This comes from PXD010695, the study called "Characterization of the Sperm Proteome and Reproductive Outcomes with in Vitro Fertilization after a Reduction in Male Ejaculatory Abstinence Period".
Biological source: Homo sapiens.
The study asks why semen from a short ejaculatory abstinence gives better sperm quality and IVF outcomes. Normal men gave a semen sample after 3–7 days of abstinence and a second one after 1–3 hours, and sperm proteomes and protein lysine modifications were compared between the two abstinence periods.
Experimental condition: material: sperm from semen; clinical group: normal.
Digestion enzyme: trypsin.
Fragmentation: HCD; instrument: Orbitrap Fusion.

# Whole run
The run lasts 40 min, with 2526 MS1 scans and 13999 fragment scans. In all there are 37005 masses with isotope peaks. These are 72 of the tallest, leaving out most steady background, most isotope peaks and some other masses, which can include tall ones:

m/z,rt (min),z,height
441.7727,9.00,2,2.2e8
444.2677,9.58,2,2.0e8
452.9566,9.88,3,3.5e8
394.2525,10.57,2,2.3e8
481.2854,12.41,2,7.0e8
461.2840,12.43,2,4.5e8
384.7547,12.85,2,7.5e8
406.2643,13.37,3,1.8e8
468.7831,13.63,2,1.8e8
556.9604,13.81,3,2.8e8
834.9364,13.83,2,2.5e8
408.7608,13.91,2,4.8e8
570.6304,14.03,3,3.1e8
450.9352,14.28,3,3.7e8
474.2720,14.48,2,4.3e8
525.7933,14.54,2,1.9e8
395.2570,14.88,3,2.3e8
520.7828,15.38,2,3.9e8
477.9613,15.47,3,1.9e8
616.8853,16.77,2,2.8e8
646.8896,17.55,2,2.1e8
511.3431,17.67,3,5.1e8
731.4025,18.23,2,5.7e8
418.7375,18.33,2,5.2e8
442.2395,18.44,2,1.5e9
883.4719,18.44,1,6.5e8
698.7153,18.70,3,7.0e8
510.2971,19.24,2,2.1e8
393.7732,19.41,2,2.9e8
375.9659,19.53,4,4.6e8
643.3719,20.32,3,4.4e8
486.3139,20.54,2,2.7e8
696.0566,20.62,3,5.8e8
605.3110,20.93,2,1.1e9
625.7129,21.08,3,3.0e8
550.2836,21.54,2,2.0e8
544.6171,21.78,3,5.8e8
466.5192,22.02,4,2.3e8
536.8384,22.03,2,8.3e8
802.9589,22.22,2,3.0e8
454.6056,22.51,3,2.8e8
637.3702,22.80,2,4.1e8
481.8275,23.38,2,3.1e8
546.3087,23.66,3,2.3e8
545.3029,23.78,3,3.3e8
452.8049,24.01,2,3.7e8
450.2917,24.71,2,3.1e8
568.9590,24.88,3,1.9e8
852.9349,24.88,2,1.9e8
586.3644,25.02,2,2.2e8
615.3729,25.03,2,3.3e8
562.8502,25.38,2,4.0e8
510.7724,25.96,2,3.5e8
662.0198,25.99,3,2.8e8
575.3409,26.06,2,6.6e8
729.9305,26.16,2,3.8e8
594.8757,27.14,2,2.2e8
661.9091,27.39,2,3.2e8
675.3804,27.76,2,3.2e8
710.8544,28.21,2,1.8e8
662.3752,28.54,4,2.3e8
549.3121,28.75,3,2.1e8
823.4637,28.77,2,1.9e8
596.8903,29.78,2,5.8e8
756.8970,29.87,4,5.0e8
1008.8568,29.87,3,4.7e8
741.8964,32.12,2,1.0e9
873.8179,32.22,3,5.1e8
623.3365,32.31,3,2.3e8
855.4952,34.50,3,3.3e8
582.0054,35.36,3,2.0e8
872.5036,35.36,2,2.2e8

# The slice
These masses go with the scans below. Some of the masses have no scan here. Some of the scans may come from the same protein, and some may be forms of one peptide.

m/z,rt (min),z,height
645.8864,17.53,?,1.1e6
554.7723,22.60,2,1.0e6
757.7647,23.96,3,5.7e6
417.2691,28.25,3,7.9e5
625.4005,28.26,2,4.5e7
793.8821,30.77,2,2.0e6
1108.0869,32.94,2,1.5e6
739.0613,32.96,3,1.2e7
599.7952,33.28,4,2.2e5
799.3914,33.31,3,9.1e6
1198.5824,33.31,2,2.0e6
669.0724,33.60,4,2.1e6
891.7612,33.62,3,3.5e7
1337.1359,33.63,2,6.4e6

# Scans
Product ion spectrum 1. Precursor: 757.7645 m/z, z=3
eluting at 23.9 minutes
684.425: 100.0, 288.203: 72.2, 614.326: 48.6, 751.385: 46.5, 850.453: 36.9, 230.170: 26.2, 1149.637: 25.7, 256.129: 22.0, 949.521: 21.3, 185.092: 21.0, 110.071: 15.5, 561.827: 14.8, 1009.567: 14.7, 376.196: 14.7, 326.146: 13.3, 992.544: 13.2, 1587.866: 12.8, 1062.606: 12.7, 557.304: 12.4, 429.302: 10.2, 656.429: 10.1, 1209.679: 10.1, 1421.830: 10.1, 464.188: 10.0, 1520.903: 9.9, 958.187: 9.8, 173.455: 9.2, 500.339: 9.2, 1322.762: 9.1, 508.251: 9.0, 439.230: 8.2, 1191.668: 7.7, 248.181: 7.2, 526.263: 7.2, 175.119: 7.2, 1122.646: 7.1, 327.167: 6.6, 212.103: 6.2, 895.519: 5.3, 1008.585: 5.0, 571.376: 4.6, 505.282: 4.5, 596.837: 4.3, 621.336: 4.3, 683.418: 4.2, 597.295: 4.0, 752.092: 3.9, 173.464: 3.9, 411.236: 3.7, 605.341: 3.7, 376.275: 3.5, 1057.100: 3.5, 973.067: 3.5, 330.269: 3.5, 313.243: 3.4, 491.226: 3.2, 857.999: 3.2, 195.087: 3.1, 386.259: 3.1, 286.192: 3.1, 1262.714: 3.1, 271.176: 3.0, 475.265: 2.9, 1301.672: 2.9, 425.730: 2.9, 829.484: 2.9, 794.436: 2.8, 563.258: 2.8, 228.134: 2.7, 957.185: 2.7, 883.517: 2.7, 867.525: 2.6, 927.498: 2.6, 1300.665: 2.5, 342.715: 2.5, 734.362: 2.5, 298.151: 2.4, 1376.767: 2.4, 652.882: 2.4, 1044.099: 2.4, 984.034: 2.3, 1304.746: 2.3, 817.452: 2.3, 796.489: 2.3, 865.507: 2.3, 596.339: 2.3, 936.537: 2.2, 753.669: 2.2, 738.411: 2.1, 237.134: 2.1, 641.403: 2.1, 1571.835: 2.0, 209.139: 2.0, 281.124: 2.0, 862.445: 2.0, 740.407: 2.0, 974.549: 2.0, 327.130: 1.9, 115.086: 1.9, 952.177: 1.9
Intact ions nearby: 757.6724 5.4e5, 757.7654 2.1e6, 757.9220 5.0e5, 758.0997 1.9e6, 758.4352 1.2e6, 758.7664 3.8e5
Interpretation: [Acetyl]-AAAAK[TMT6plex]PNNLSLVVHGPGDLR
Confidence: very strong, 99%
From: Sorbitol dehydrogenase (SORD, Q00796)
Fragment matches: 684.425 -> b5, 288.203 -> y2, 614.326 -> y6, 751.385 -> y7, 850.453 -> y8, 230.170 -> tag ion, 1149.637 -> y11, 256.129 -> b3, 949.521 -> y9, 185.092 -> b2, 110.071 -> H immonium, 561.827 -> b9++, 1009.567 -> b8, 376.196 -> y7++, 326.146 -> int PNN, 992.544 -> b18++, 1587.866 -> y15, 1062.606 -> y10, 557.304 -> y5, 429.302 -> int AK[TMT6plex], 656.429 -> a5, 1209.679 -> b10, 1421.830 -> b12, 1520.903 -> b13, 500.339 -> int AAK[TMT6plex], 1322.762 -> b11, 439.230 -> int PNNL, 1191.668 -> b10-H2O, 526.263 -> int PNNLS, 175.119 -> y1, 1122.646 -> b9, 327.167 -> b4, 212.103 -> int PN, 895.519 -> b7, 1008.585 -> y17++, 571.376 -> int AAAK[TMT6plex], 505.282 -> b8++, 597.295 -> y6-NH3, 752.092 -> p-NH3+++, 605.341 -> b10++, 973.067 -> y16++, 857.999 -> b15++, 195.087 -> int HG, 1262.714 -> y12, 271.176 -> y2-NH3, 475.265 -> y9++, 425.730 -> y8++, 829.484 -> b14++, 794.436 -> y15++, 228.134 -> a3, 867.525 -> a7, 342.715 -> b5++, 734.362 -> y7-NH3, 1376.767 -> y13, 652.882 -> b11-H2O++, 1044.099 -> y18++, 984.034 -> b18-NH3++, 1304.746 -> b11-H2O, 596.339 -> b10-H2O++, 237.134 -> int VH, 209.139 -> int VH-CO, 327.130 -> int GPGD

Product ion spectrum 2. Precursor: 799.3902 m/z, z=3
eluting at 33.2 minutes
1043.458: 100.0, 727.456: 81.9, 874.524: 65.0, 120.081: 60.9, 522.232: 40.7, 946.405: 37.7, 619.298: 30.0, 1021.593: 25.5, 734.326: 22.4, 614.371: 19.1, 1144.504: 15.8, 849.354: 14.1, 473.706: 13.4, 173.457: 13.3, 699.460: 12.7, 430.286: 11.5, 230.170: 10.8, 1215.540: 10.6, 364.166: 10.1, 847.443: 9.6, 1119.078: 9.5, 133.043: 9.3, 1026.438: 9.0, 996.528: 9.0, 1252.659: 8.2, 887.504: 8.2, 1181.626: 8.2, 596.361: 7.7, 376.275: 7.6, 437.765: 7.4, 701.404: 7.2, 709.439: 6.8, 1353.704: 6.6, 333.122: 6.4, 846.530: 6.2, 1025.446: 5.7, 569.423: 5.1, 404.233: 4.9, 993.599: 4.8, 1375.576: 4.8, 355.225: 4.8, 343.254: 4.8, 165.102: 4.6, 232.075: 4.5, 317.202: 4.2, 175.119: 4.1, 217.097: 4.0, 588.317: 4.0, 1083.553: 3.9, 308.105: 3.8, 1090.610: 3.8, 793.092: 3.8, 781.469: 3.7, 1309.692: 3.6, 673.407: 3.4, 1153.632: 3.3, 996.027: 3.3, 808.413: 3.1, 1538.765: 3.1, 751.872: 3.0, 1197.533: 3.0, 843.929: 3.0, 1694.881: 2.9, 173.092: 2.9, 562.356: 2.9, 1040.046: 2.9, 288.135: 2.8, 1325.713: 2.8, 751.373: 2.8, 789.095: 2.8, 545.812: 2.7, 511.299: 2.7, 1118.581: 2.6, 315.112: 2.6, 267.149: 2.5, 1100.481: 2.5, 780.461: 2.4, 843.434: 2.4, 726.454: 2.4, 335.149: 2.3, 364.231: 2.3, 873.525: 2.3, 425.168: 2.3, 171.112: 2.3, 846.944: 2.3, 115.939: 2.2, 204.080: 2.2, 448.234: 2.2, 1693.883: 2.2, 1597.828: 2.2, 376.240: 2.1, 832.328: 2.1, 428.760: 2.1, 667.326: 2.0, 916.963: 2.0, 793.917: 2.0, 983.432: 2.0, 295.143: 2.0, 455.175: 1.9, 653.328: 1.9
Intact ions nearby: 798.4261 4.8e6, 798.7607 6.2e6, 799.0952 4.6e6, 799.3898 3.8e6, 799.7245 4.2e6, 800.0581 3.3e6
Interpretation: [TMT6plex]-LSPSIFFC[Carbamidomethyl]ATPPDDGNLC[Carbamidomethyl]R
Confidence: very strong, 99%
From: Sorbitol dehydrogenase (SORD, Q00796)
Fragment matches: 1043.458 -> y9, 727.456 -> b5, 874.524 -> b6, 120.081 -> F immonium, 522.232 -> y9++, 946.405 -> y8, 619.298 -> y5, 1021.593 -> b7, 734.326 -> y6, 614.371 -> b4, 1144.504 -> y10, 849.354 -> y7, 473.706 -> y8++, 699.460 -> a5, 430.286 -> b2, 230.170 -> tag ion, 1215.540 -> y11, 133.043 -> C(cam) immonium, 1026.438 -> y9-NH3, 1252.659 -> b9, 1181.626 -> b8, 596.361 -> b4-H2O, 709.439 -> b5-H2O, 1353.704 -> b10, 333.122 -> int C[Carbamidomethyl]AT, 846.530 -> a6, 1025.446 -> y9-H2O, 993.599 -> a7, 1375.576 -> y12, 343.254 -> b1, 232.075 -> int C[Carbamidomethyl]A, 175.119 -> y1, 308.105 -> int FC[Carbamidomethyl], 1153.632 -> a8, 1197.533 -> y11-H2O, 173.092 -> int AT, 1325.713 -> a10, 315.112 -> int C[Carbamidomethyl]AT-H2O, 267.149 -> int FF-CO, 335.149 -> y2, 425.168 -> int PPDD, 204.080 -> int C[Carbamidomethyl]A-CO, 448.234 -> y3, 832.328 -> y7-NH3, 295.143 -> int FF, 455.175 -> int FFC[Carbamidomethyl]

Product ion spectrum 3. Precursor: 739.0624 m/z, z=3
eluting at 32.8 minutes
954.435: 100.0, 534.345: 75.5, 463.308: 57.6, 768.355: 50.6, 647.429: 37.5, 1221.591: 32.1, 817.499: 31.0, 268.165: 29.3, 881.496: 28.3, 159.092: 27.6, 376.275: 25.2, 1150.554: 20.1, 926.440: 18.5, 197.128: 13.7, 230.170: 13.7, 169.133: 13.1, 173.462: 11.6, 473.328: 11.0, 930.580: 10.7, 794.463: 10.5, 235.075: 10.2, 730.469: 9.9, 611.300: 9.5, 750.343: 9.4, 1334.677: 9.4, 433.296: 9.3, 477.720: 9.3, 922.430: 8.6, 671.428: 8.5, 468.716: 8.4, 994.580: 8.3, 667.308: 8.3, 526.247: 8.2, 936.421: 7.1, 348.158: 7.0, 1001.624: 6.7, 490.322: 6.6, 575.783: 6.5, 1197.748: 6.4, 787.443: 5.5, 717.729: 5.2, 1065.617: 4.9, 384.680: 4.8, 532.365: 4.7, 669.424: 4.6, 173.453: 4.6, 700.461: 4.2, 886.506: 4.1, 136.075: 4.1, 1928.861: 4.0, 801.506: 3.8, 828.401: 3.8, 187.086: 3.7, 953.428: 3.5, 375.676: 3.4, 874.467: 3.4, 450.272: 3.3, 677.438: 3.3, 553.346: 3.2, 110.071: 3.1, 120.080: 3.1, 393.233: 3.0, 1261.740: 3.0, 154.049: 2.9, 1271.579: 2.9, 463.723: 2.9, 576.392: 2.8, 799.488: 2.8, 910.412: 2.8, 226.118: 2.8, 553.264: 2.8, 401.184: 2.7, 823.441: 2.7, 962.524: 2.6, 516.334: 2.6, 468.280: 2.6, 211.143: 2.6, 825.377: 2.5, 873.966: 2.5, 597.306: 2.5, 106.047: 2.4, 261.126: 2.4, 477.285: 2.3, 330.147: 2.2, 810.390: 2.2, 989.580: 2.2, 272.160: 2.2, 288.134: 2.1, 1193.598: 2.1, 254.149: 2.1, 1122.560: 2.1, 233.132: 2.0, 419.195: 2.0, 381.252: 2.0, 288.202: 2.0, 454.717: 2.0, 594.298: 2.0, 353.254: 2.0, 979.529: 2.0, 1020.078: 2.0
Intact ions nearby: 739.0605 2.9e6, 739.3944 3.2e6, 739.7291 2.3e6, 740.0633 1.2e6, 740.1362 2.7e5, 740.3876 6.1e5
Interpretation: [TMT6plex]-YC[Carbamidomethyl]NTWPVAISM[Oxidation]LASK[TMT6plex]
Confidence: very strong, 99%
From: Sorbitol dehydrogenase (SORD, Q00796)
Fragment matches: 954.435 -> b5, 534.345 -> y3, 463.308 -> y2, 768.355 -> b4, 647.429 -> y4, 1221.591 -> b8, 817.499 -> y6-CH4SO, 268.165 -> int PVA, 881.496 -> y6, 159.092 -> W immonium, 376.275 -> y1, 1150.554 -> b7, 926.440 -> a5, 197.128 -> int PV, 230.170 -> tag ion, 169.133 -> int PV-CO, 930.580 -> y7-CH4SO, 794.463 -> y5, 235.075 -> int SM[Oxidation], 730.469 -> y5-CH4SO, 750.343 -> b4-H2O, 1334.677 -> b9, 994.580 -> y7, 667.308 -> b3, 936.421 -> b5-H2O, 348.158 -> int ISM[Oxidation], 1001.624 -> y8-CH4SO, 1197.748 -> y10-CH4SO, 717.729 -> p-CH4SO+++, 1065.617 -> y8, 136.075 -> Y immonium, 393.233 -> b1, 1261.740 -> y10, 553.264 -> b2, 823.441 -> y13-NH3++, 516.334 -> y3-H2O, 468.280 -> int PVAIS, 261.126 -> int M[Oxidation]L, 330.147 -> int ISM[Oxidation]-H2O, 272.160 -> int AIS, 288.134 -> int TW, 1193.598 -> a8, 254.149 -> int AIS-H2O, 1122.560 -> a7, 233.132 -> int M[Oxidation]L-CO, 419.195 -> int AISM[Oxidation], 381.252 -> int PVAI

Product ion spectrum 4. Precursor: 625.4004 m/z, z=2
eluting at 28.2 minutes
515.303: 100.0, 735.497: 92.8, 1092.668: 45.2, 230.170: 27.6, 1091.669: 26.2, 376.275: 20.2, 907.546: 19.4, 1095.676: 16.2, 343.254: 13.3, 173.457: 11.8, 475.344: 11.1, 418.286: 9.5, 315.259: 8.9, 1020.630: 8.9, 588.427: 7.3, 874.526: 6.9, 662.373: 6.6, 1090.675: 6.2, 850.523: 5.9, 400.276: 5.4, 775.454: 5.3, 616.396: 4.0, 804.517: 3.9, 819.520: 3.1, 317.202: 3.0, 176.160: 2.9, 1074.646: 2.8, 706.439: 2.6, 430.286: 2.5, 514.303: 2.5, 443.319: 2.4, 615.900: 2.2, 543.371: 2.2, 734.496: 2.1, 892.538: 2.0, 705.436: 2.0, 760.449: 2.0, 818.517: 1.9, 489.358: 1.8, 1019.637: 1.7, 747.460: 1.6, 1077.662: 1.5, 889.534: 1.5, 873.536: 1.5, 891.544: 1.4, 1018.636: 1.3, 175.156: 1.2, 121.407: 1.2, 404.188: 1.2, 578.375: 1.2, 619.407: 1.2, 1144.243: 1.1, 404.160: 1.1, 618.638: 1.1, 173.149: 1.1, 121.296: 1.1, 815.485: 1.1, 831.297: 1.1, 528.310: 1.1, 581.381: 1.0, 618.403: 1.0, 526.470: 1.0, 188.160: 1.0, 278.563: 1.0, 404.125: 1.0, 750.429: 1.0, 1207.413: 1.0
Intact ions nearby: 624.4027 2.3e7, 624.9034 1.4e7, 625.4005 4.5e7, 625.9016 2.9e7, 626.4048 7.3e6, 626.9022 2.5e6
Interpretation: [TMT6plex]-IGN[Deamidated]FIVK[TMT6plex]
Confidence: very strong, 99%
From: Sorbitol dehydrogenase (SORD, Q00796)
Fragment matches: 515.303 -> b3, 735.497 -> y4, 230.170 -> tag ion, 376.275 -> y1, 907.546 -> y6, 343.254 -> b1, 475.344 -> y2, 315.259 -> a1, 588.427 -> y3, 874.526 -> b6, 662.373 -> b4, 850.523 -> y5, 400.276 -> b2, 775.454 -> b5, 616.396 -> p-H2O++, 747.460 -> a5

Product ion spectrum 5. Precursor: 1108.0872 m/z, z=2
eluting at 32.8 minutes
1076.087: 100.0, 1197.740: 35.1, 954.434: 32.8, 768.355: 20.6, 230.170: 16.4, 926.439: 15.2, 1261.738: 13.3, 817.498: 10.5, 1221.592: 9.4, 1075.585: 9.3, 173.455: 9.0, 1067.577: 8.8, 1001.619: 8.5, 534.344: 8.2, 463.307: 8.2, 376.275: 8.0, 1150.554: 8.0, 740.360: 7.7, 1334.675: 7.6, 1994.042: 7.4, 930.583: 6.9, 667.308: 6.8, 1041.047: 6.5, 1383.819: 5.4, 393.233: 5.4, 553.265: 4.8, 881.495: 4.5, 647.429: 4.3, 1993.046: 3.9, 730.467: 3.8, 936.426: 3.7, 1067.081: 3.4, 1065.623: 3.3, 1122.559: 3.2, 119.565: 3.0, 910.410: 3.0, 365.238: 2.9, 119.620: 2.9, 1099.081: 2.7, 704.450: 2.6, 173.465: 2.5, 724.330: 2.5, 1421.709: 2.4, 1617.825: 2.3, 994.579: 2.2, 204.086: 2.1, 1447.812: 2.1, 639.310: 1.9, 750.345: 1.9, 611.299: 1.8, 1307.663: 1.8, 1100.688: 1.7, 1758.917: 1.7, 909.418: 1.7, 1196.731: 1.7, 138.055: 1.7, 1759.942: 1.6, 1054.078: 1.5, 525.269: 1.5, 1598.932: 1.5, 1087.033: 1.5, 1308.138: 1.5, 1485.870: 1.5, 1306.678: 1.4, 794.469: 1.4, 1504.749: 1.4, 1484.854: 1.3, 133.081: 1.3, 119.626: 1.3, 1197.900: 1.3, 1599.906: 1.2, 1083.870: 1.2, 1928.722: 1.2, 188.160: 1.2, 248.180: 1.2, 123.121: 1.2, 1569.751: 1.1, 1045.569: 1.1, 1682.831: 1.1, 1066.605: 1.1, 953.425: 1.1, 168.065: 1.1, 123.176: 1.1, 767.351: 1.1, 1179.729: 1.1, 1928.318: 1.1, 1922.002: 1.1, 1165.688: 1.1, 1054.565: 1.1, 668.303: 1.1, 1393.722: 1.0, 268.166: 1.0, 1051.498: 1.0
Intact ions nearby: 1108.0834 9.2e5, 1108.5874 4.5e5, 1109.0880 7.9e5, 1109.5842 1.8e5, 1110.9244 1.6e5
The same neutral mass as scan 3, at another charge and at about the same time. Recurring here: that scan's y2, y3, y4, y5, y6, y7, y8 and y10.
Interpretation: [TMT6plex]-YC[Carbamidomethyl]NTWPVAISM[Oxidation]LASK[TMT6plex]
Confidence: very strong, 99%
From: Sorbitol dehydrogenase (SORD, Q00796)
Fragment matches: 1076.087 -> p-CH4SO++, 1197.740 -> y10-CH4SO, 954.434 -> b5, 768.355 -> b4, 230.170 -> tag ion, 926.439 -> a5, 1261.738 -> y10, 817.498 -> y6-CH4SO, 1221.592 -> b8, 1001.619 -> y8-CH4SO, 534.344 -> y3, 463.307 -> y2, 376.275 -> y1, 1150.554 -> b7, 740.360 -> a4, 1334.675 -> b9, 930.583 -> y7-CH4SO, 667.308 -> b3, 1383.819 -> y11-CH4SO, 393.233 -> b1, 553.265 -> b2, 881.495 -> y6, 647.429 -> y4, 730.467 -> y5-CH4SO, 936.426 -> b5-H2O, 1065.623 -> y8, 1122.559 -> a7, 365.238 -> a1, 1099.081 -> p-H2O++, 1421.709 -> b10, 1617.825 -> b12-CH4SO, 994.579 -> y7, 1447.812 -> y11, 639.310 -> a3, 750.345 -> b4-H2O, 1100.688 -> y9-CH4SO, 525.269 -> a2, 1306.678 -> a9, 794.469 -> y5, 1504.749 -> b11-CH4SO, 1393.722 -> a10, 268.166 -> int PVA

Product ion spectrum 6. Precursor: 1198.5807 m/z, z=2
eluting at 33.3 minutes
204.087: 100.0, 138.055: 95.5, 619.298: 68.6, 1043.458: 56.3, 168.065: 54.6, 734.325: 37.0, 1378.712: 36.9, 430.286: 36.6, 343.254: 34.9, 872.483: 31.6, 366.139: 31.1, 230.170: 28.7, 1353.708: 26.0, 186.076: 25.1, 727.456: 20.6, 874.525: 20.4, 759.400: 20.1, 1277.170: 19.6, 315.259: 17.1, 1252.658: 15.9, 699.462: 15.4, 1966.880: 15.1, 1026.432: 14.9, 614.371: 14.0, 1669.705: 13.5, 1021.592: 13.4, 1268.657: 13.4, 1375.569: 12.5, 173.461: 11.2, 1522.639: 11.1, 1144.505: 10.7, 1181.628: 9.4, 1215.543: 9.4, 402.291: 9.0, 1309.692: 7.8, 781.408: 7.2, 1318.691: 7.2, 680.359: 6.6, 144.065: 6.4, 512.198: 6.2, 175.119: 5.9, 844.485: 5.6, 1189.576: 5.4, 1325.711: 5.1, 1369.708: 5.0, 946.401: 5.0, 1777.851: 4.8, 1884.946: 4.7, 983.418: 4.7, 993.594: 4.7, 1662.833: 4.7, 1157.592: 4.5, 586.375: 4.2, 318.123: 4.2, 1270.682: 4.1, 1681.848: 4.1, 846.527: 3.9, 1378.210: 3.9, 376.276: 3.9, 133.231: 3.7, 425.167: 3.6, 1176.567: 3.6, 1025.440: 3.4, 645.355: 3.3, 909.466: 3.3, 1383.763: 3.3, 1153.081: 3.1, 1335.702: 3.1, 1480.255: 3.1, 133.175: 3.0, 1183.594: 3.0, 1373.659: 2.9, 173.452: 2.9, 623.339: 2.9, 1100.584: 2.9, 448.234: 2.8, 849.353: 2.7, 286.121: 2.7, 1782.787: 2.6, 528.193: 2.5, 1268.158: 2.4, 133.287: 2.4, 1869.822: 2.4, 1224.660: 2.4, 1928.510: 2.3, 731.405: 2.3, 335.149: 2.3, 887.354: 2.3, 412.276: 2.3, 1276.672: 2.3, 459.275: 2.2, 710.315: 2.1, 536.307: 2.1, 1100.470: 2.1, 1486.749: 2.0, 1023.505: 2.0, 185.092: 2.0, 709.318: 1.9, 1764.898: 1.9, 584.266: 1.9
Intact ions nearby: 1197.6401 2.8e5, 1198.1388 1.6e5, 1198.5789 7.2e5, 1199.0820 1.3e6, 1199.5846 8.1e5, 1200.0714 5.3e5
Same neutral mass as scan 2, in a different charge state and at about the same time. Recurring here: that scan's y5, y6, y7, y8, y9, y10, y11 and y12.
Interpretation: [TMT6plex]-LSPSIFFC[Carbamidomethyl]ATPPDDGNLC[Carbamidomethyl]R
Confidence: very strong, 99%
From: Sorbitol dehydrogenase (SORD, Q00796)
Fragment matches: 619.298 -> y5, 1043.458 -> y9, 734.325 -> y6, 430.286 -> b2, 343.254 -> b1, 230.170 -> tag ion, 1353.708 -> b10, 727.456 -> b5, 874.525 -> b6, 315.259 -> a1, 1252.658 -> b9, 699.462 -> a5, 1966.880 -> y17, 1026.432 -> y9-NH3, 614.371 -> b4, 1669.705 -> y14, 1021.592 -> b7, 1375.569 -> y12, 1522.639 -> y13, 1144.505 -> y10, 1181.628 -> b8, 1215.543 -> y11, 402.291 -> a2, 175.119 -> y1, 1189.576 -> p-H2O++, 1325.711 -> a10, 946.401 -> y8, 1777.851 -> b14, 993.594 -> a7, 1662.833 -> b13, 586.375 -> a4, 318.123 -> y2-NH3, 846.527 -> a6, 425.167 -> int PPDD, 1025.440 -> y9-H2O, 1335.702 -> b10-H2O, 448.234 -> y3, 849.353 -> y7, 1782.787 -> y15, 1869.822 -> y16, 1224.660 -> a9, 335.149 -> y2, 412.276 -> b2-H2O, 185.092 -> int SP

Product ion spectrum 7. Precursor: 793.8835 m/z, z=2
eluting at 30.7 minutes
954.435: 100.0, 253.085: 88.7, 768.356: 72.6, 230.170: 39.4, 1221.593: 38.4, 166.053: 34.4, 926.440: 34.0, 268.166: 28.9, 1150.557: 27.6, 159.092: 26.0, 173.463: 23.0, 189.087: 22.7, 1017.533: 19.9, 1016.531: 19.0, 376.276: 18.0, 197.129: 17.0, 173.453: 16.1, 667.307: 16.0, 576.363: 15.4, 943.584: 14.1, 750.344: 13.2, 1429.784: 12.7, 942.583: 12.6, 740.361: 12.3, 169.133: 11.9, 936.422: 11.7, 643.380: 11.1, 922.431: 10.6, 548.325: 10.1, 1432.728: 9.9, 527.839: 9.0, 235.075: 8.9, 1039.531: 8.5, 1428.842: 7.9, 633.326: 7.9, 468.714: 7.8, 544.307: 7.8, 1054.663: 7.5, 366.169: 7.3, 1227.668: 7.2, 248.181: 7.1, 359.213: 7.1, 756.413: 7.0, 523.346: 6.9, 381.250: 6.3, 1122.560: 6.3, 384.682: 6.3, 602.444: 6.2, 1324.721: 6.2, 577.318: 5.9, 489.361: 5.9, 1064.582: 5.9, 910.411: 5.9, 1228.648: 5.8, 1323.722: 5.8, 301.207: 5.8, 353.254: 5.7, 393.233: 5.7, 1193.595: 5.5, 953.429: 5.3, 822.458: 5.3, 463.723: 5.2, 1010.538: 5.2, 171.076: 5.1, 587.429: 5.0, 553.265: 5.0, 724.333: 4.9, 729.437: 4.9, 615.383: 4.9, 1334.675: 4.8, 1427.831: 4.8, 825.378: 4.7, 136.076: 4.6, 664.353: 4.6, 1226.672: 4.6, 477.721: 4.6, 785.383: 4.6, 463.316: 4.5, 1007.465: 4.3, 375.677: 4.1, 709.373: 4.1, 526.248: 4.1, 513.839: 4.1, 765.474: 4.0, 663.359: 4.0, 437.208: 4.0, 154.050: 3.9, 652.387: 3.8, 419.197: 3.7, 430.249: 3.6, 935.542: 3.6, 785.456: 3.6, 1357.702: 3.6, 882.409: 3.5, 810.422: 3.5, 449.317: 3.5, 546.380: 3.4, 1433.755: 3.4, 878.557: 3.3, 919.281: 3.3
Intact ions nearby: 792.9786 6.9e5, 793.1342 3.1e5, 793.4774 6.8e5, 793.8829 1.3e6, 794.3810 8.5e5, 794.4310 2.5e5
Against scan 5, the neutral mass is about 628.41 Da lighter. Recurring here: scan 5's b1, b2, b3, b4, b5, b7, b8 and b9. Moved by the same mass: that scan's y6 to 253.085 (y2 here), y7 to 366.169 (y3 here), y8 to 437.208 (y4 here), y10 to 633.326 (y6 here).
Interpretation: [TMT6plex]-YC[Carbamidomethyl]NTWPVAISM[Oxidation]
Confidence: very strong, 99%
From: Sorbitol dehydrogenase (SORD, Q00796)
Fragment matches: 954.435 -> b5, 253.085 -> y2, 768.356 -> b4, 230.170 -> tag ion, 1221.593 -> b8, 166.053 -> y1, 926.440 -> a5, 268.166 -> int PVA, 1150.557 -> b7, 159.092 -> W immonium, 189.087 -> y2-CH4SO, 197.129 -> int PV, 667.307 -> b3, 750.344 -> b4-H2O, 740.361 -> a4, 169.133 -> int PV-CO, 936.422 -> b5-H2O, 235.075 -> y2-H2O, 633.326 -> y6, 366.169 -> y3, 381.250 -> int PVAI, 1122.560 -> a7, 393.233 -> b1, 1193.595 -> a8, 553.265 -> b2, 1334.675 -> b9, 136.076 -> Y immonium, 437.208 -> y4, 419.197 -> y4-H2O

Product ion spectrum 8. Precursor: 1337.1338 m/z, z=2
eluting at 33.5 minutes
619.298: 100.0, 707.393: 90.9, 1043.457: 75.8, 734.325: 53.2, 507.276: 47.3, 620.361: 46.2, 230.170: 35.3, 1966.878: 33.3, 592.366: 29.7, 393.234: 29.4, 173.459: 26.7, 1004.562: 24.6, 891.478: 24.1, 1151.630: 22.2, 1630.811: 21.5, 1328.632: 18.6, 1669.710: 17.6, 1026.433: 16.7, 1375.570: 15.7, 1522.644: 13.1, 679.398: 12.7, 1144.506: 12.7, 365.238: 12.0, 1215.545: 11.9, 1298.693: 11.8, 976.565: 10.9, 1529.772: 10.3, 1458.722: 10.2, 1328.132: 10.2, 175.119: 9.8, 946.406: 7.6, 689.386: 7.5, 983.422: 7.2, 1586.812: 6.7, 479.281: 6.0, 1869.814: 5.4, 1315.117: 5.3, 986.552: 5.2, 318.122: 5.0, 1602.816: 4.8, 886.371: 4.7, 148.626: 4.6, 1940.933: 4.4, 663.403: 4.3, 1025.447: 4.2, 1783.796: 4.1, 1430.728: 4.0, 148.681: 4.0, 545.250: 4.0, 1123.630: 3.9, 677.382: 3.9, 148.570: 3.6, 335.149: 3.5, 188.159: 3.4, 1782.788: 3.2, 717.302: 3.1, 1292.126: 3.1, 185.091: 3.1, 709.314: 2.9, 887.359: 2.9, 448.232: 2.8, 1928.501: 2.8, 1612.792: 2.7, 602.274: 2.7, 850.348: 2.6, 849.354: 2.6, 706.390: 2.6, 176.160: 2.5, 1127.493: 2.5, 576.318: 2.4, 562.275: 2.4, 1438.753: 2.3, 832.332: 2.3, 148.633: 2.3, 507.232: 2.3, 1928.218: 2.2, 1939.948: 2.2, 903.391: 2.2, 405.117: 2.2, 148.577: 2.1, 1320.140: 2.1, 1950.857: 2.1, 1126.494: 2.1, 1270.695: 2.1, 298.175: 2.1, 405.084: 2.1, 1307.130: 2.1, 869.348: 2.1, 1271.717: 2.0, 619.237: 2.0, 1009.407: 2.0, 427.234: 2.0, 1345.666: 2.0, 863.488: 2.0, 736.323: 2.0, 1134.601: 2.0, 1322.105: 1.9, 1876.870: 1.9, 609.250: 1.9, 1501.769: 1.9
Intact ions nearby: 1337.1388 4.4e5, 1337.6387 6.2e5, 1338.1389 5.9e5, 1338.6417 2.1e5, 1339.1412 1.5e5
Relative to scan 2, the neutral mass is about 277.10 Da heavier. Recurring here: that scan's y5, y6, y7, y8, y9, y10, y11 and y12. Moved by the same mass: scan 2's b1 to 620.361 (b3 here), b2 to 707.393 (b4 here), b4 to 891.478 (b6 here), b5 to 1004.562 (b7 here), b6 to 1151.630 (b8 here).
Interpretation: [TMT6plex]-YNLSPSIFFC[Carbamidomethyl]ATPPDDGNLC[Carbamidomethyl]R
Confidence: very strong, 99%
From: Sorbitol dehydrogenase (SORD, Q00796)
Fragment matches: 619.298 -> y5, 707.393 -> b4, 1043.457 -> y9, 734.325 -> y6, 507.276 -> b2, 620.361 -> b3, 230.170 -> tag ion, 1966.878 -> y17, 592.366 -> a3, 393.234 -> b1, 1004.562 -> b7, 891.478 -> b6, 1151.630 -> b8, 1630.811 -> b12, 1328.632 -> p-NH3++, 1669.710 -> y14, 1026.433 -> y9-NH3, 1375.570 -> y12, 1522.644 -> y13, 679.398 -> a4, 1144.506 -> y10, 365.238 -> a1, 1215.545 -> y11, 1298.693 -> b9, 976.565 -> a7, 1529.772 -> b11, 1458.722 -> b10, 1328.132 -> p-H2O++, 175.119 -> y1, 946.406 -> y8, 689.386 -> b4-H2O, 479.281 -> a2, 1869.814 -> y16, 986.552 -> b7-H2O, 318.122 -> y2-NH3, 1602.816 -> a12, 1025.447 -> y9-H2O, 1783.796 -> y15 M+1, 1430.728 -> a10, 545.250 -> y4-NH3, 1123.630 -> a8, 335.149 -> y2, 1782.788 -> y15, 717.302 -> y6-NH3, 185.091 -> int SP, 448.232 -> y3, 1612.792 -> b12-H2O, 602.274 -> y5-NH3, 849.354 -> y7, 1127.493 -> y10-H2O M+1, 562.275 -> y4, 832.332 -> y7-NH3, 1939.948 -> b15, 1126.494 -> y10-H2O, 1270.695 -> a9, 298.175 -> int LSP, 863.488 -> a6, 1134.601 -> b8-NH3, 1501.769 -> a11

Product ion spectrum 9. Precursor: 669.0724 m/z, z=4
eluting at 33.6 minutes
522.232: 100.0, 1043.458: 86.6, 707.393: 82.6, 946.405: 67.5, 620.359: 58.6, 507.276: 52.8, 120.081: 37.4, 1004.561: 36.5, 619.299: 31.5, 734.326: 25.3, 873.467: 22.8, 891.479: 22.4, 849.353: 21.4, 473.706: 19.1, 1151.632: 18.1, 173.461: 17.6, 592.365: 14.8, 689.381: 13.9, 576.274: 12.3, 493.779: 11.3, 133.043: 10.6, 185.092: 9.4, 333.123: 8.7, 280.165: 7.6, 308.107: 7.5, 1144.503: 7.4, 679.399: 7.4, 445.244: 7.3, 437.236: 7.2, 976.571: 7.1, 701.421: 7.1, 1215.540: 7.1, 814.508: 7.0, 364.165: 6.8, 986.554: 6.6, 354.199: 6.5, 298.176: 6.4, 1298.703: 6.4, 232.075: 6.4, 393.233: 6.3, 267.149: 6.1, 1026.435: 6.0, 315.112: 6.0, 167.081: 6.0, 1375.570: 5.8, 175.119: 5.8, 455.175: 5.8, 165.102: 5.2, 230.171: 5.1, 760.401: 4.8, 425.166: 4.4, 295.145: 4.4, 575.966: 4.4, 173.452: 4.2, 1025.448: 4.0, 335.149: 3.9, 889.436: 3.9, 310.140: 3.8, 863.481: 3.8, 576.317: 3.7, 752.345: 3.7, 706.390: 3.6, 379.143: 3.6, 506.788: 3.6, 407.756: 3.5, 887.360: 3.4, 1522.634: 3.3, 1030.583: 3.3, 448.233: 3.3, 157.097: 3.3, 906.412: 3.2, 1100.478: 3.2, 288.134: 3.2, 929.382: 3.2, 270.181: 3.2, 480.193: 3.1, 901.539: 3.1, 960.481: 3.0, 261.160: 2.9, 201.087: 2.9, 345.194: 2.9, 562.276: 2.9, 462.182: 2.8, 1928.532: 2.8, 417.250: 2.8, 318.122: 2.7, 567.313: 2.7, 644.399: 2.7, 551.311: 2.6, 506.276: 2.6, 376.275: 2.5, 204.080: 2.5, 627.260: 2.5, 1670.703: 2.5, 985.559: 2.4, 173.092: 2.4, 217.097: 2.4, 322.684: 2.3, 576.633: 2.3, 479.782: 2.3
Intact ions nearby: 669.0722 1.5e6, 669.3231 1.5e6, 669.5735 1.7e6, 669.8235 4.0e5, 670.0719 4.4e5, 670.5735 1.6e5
Same neutral mass as scan 8, at another charge and at about the same time. Recurring here: scan 8's y6, y7, y8, y9, y10, y11, y12 and y13.
Interpretation: [TMT6plex]-YNLSPSIFFC[Carbamidomethyl]ATPPDDGNLC[Carbamidomethyl]R
Confidence: very strong, 99%
From: Sorbitol dehydrogenase (SORD, Q00796)
Fragment matches: 522.232 -> y9++, 1043.458 -> y9, 707.393 -> b4, 946.405 -> y8, 620.359 -> b3, 507.276 -> b2, 120.081 -> F immonium, 1004.561 -> b7, 619.299 -> y5, 734.326 -> y6, 873.467 -> b6-H2O, 891.479 -> b6, 849.353 -> y7, 473.706 -> y8++, 1151.632 -> b8, 592.365 -> a3, 689.381 -> b4-H2O, 133.043 -> C(cam) immonium, 185.092 -> int SP, 333.123 -> int C[Carbamidomethyl]AT, 280.165 -> int LSP-H2O, 308.107 -> int FC[Carbamidomethyl], 1144.503 -> y10, 679.399 -> a4, 445.244 -> int PSIF, 976.571 -> a7, 1215.540 -> y11, 986.554 -> b7-H2O, 298.176 -> int LSP, 1298.703 -> b9, 232.075 -> int C[Carbamidomethyl]A, 393.233 -> b1, 267.149 -> int FF-CO, 1026.435 -> y9-NH3, 315.112 -> int C[Carbamidomethyl]AT-H2O, 167.081 -> int SP-H2O, 1375.570 -> y12, 175.119 -> y1, 455.175 -> int FFC[Carbamidomethyl], 230.171 -> tag ion, 425.166 -> int PPDD, 295.145 -> int FF, 1025.448 -> y9-H2O, 335.149 -> y2, 310.140 -> int PPD, 863.481 -> a6, 752.345 -> int PSIFFC[Carbamidomethyl], 379.143 -> int FC[Carbamidomethyl]A, 1522.634 -> y13, 448.233 -> y3, 157.097 -> int SP-CO, 929.382 -> y8-NH3, 480.193 -> int FC[Carbamidomethyl]AT, 261.160 -> int IF, 562.276 -> y4, 318.122 -> y2-NH3, 204.080 -> int C[Carbamidomethyl]A-CO, 173.092 -> int AT

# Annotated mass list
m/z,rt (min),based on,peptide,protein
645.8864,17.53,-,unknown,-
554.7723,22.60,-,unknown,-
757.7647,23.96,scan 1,[Acetyl]-AAAAK[TMT6plex]PNNLSLVVHGPGDLR,SORD
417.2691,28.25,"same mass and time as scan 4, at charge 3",[TMT6plex]-IGN[Deamidated]FIVK[TMT6plex],SORD
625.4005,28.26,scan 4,[TMT6plex]-IGN[Deamidated]FIVK[TMT6plex],SORD
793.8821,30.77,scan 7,[TMT6plex]-YC[Carbamidomethyl]NTWPVAISM[Oxidation],SORD
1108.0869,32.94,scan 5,[TMT6plex]-YC[Carbamidomethyl]NTWPVAISM[Oxidation]LASK[TMT6plex],SORD
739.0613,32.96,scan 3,[TMT6plex]-YC[Carbamidomethyl]NTWPVAISM[Oxidation]LASK[TMT6plex],SORD
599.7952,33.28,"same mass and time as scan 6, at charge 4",[TMT6plex]-LSPSIFFC[Carbamidomethyl]ATPPDDGNLC[Carbamidomethyl]R,SORD
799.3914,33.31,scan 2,[TMT6plex]-LSPSIFFC[Carbamidomethyl]ATPPDDGNLC[Carbamidomethyl]R,SORD
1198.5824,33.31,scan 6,[TMT6plex]-LSPSIFFC[Carbamidomethyl]ATPPDDGNLC[Carbamidomethyl]R,SORD
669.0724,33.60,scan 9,[TMT6plex]-YNLSPSIFFC[Carbamidomethyl]ATPPDDGNLC[Carbamidomethyl]R,SORD
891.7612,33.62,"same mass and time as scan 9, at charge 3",[TMT6plex]-YNLSPSIFFC[Carbamidomethyl]ATPPDDGNLC[Carbamidomethyl]R,SORD
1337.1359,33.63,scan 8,[TMT6plex]-YNLSPSIFFC[Carbamidomethyl]ATPPDDGNLC[Carbamidomethyl]R,SORD

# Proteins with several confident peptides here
- Scans 1, 2, 3, 4, 5, 6, 7, 8 and 9: 6 peptides of Sorbitol dehydrogenase (SORD, Q00796). These scans cover residues 2-21, 57-63, 111-131 and 300-314 of its 357 residues.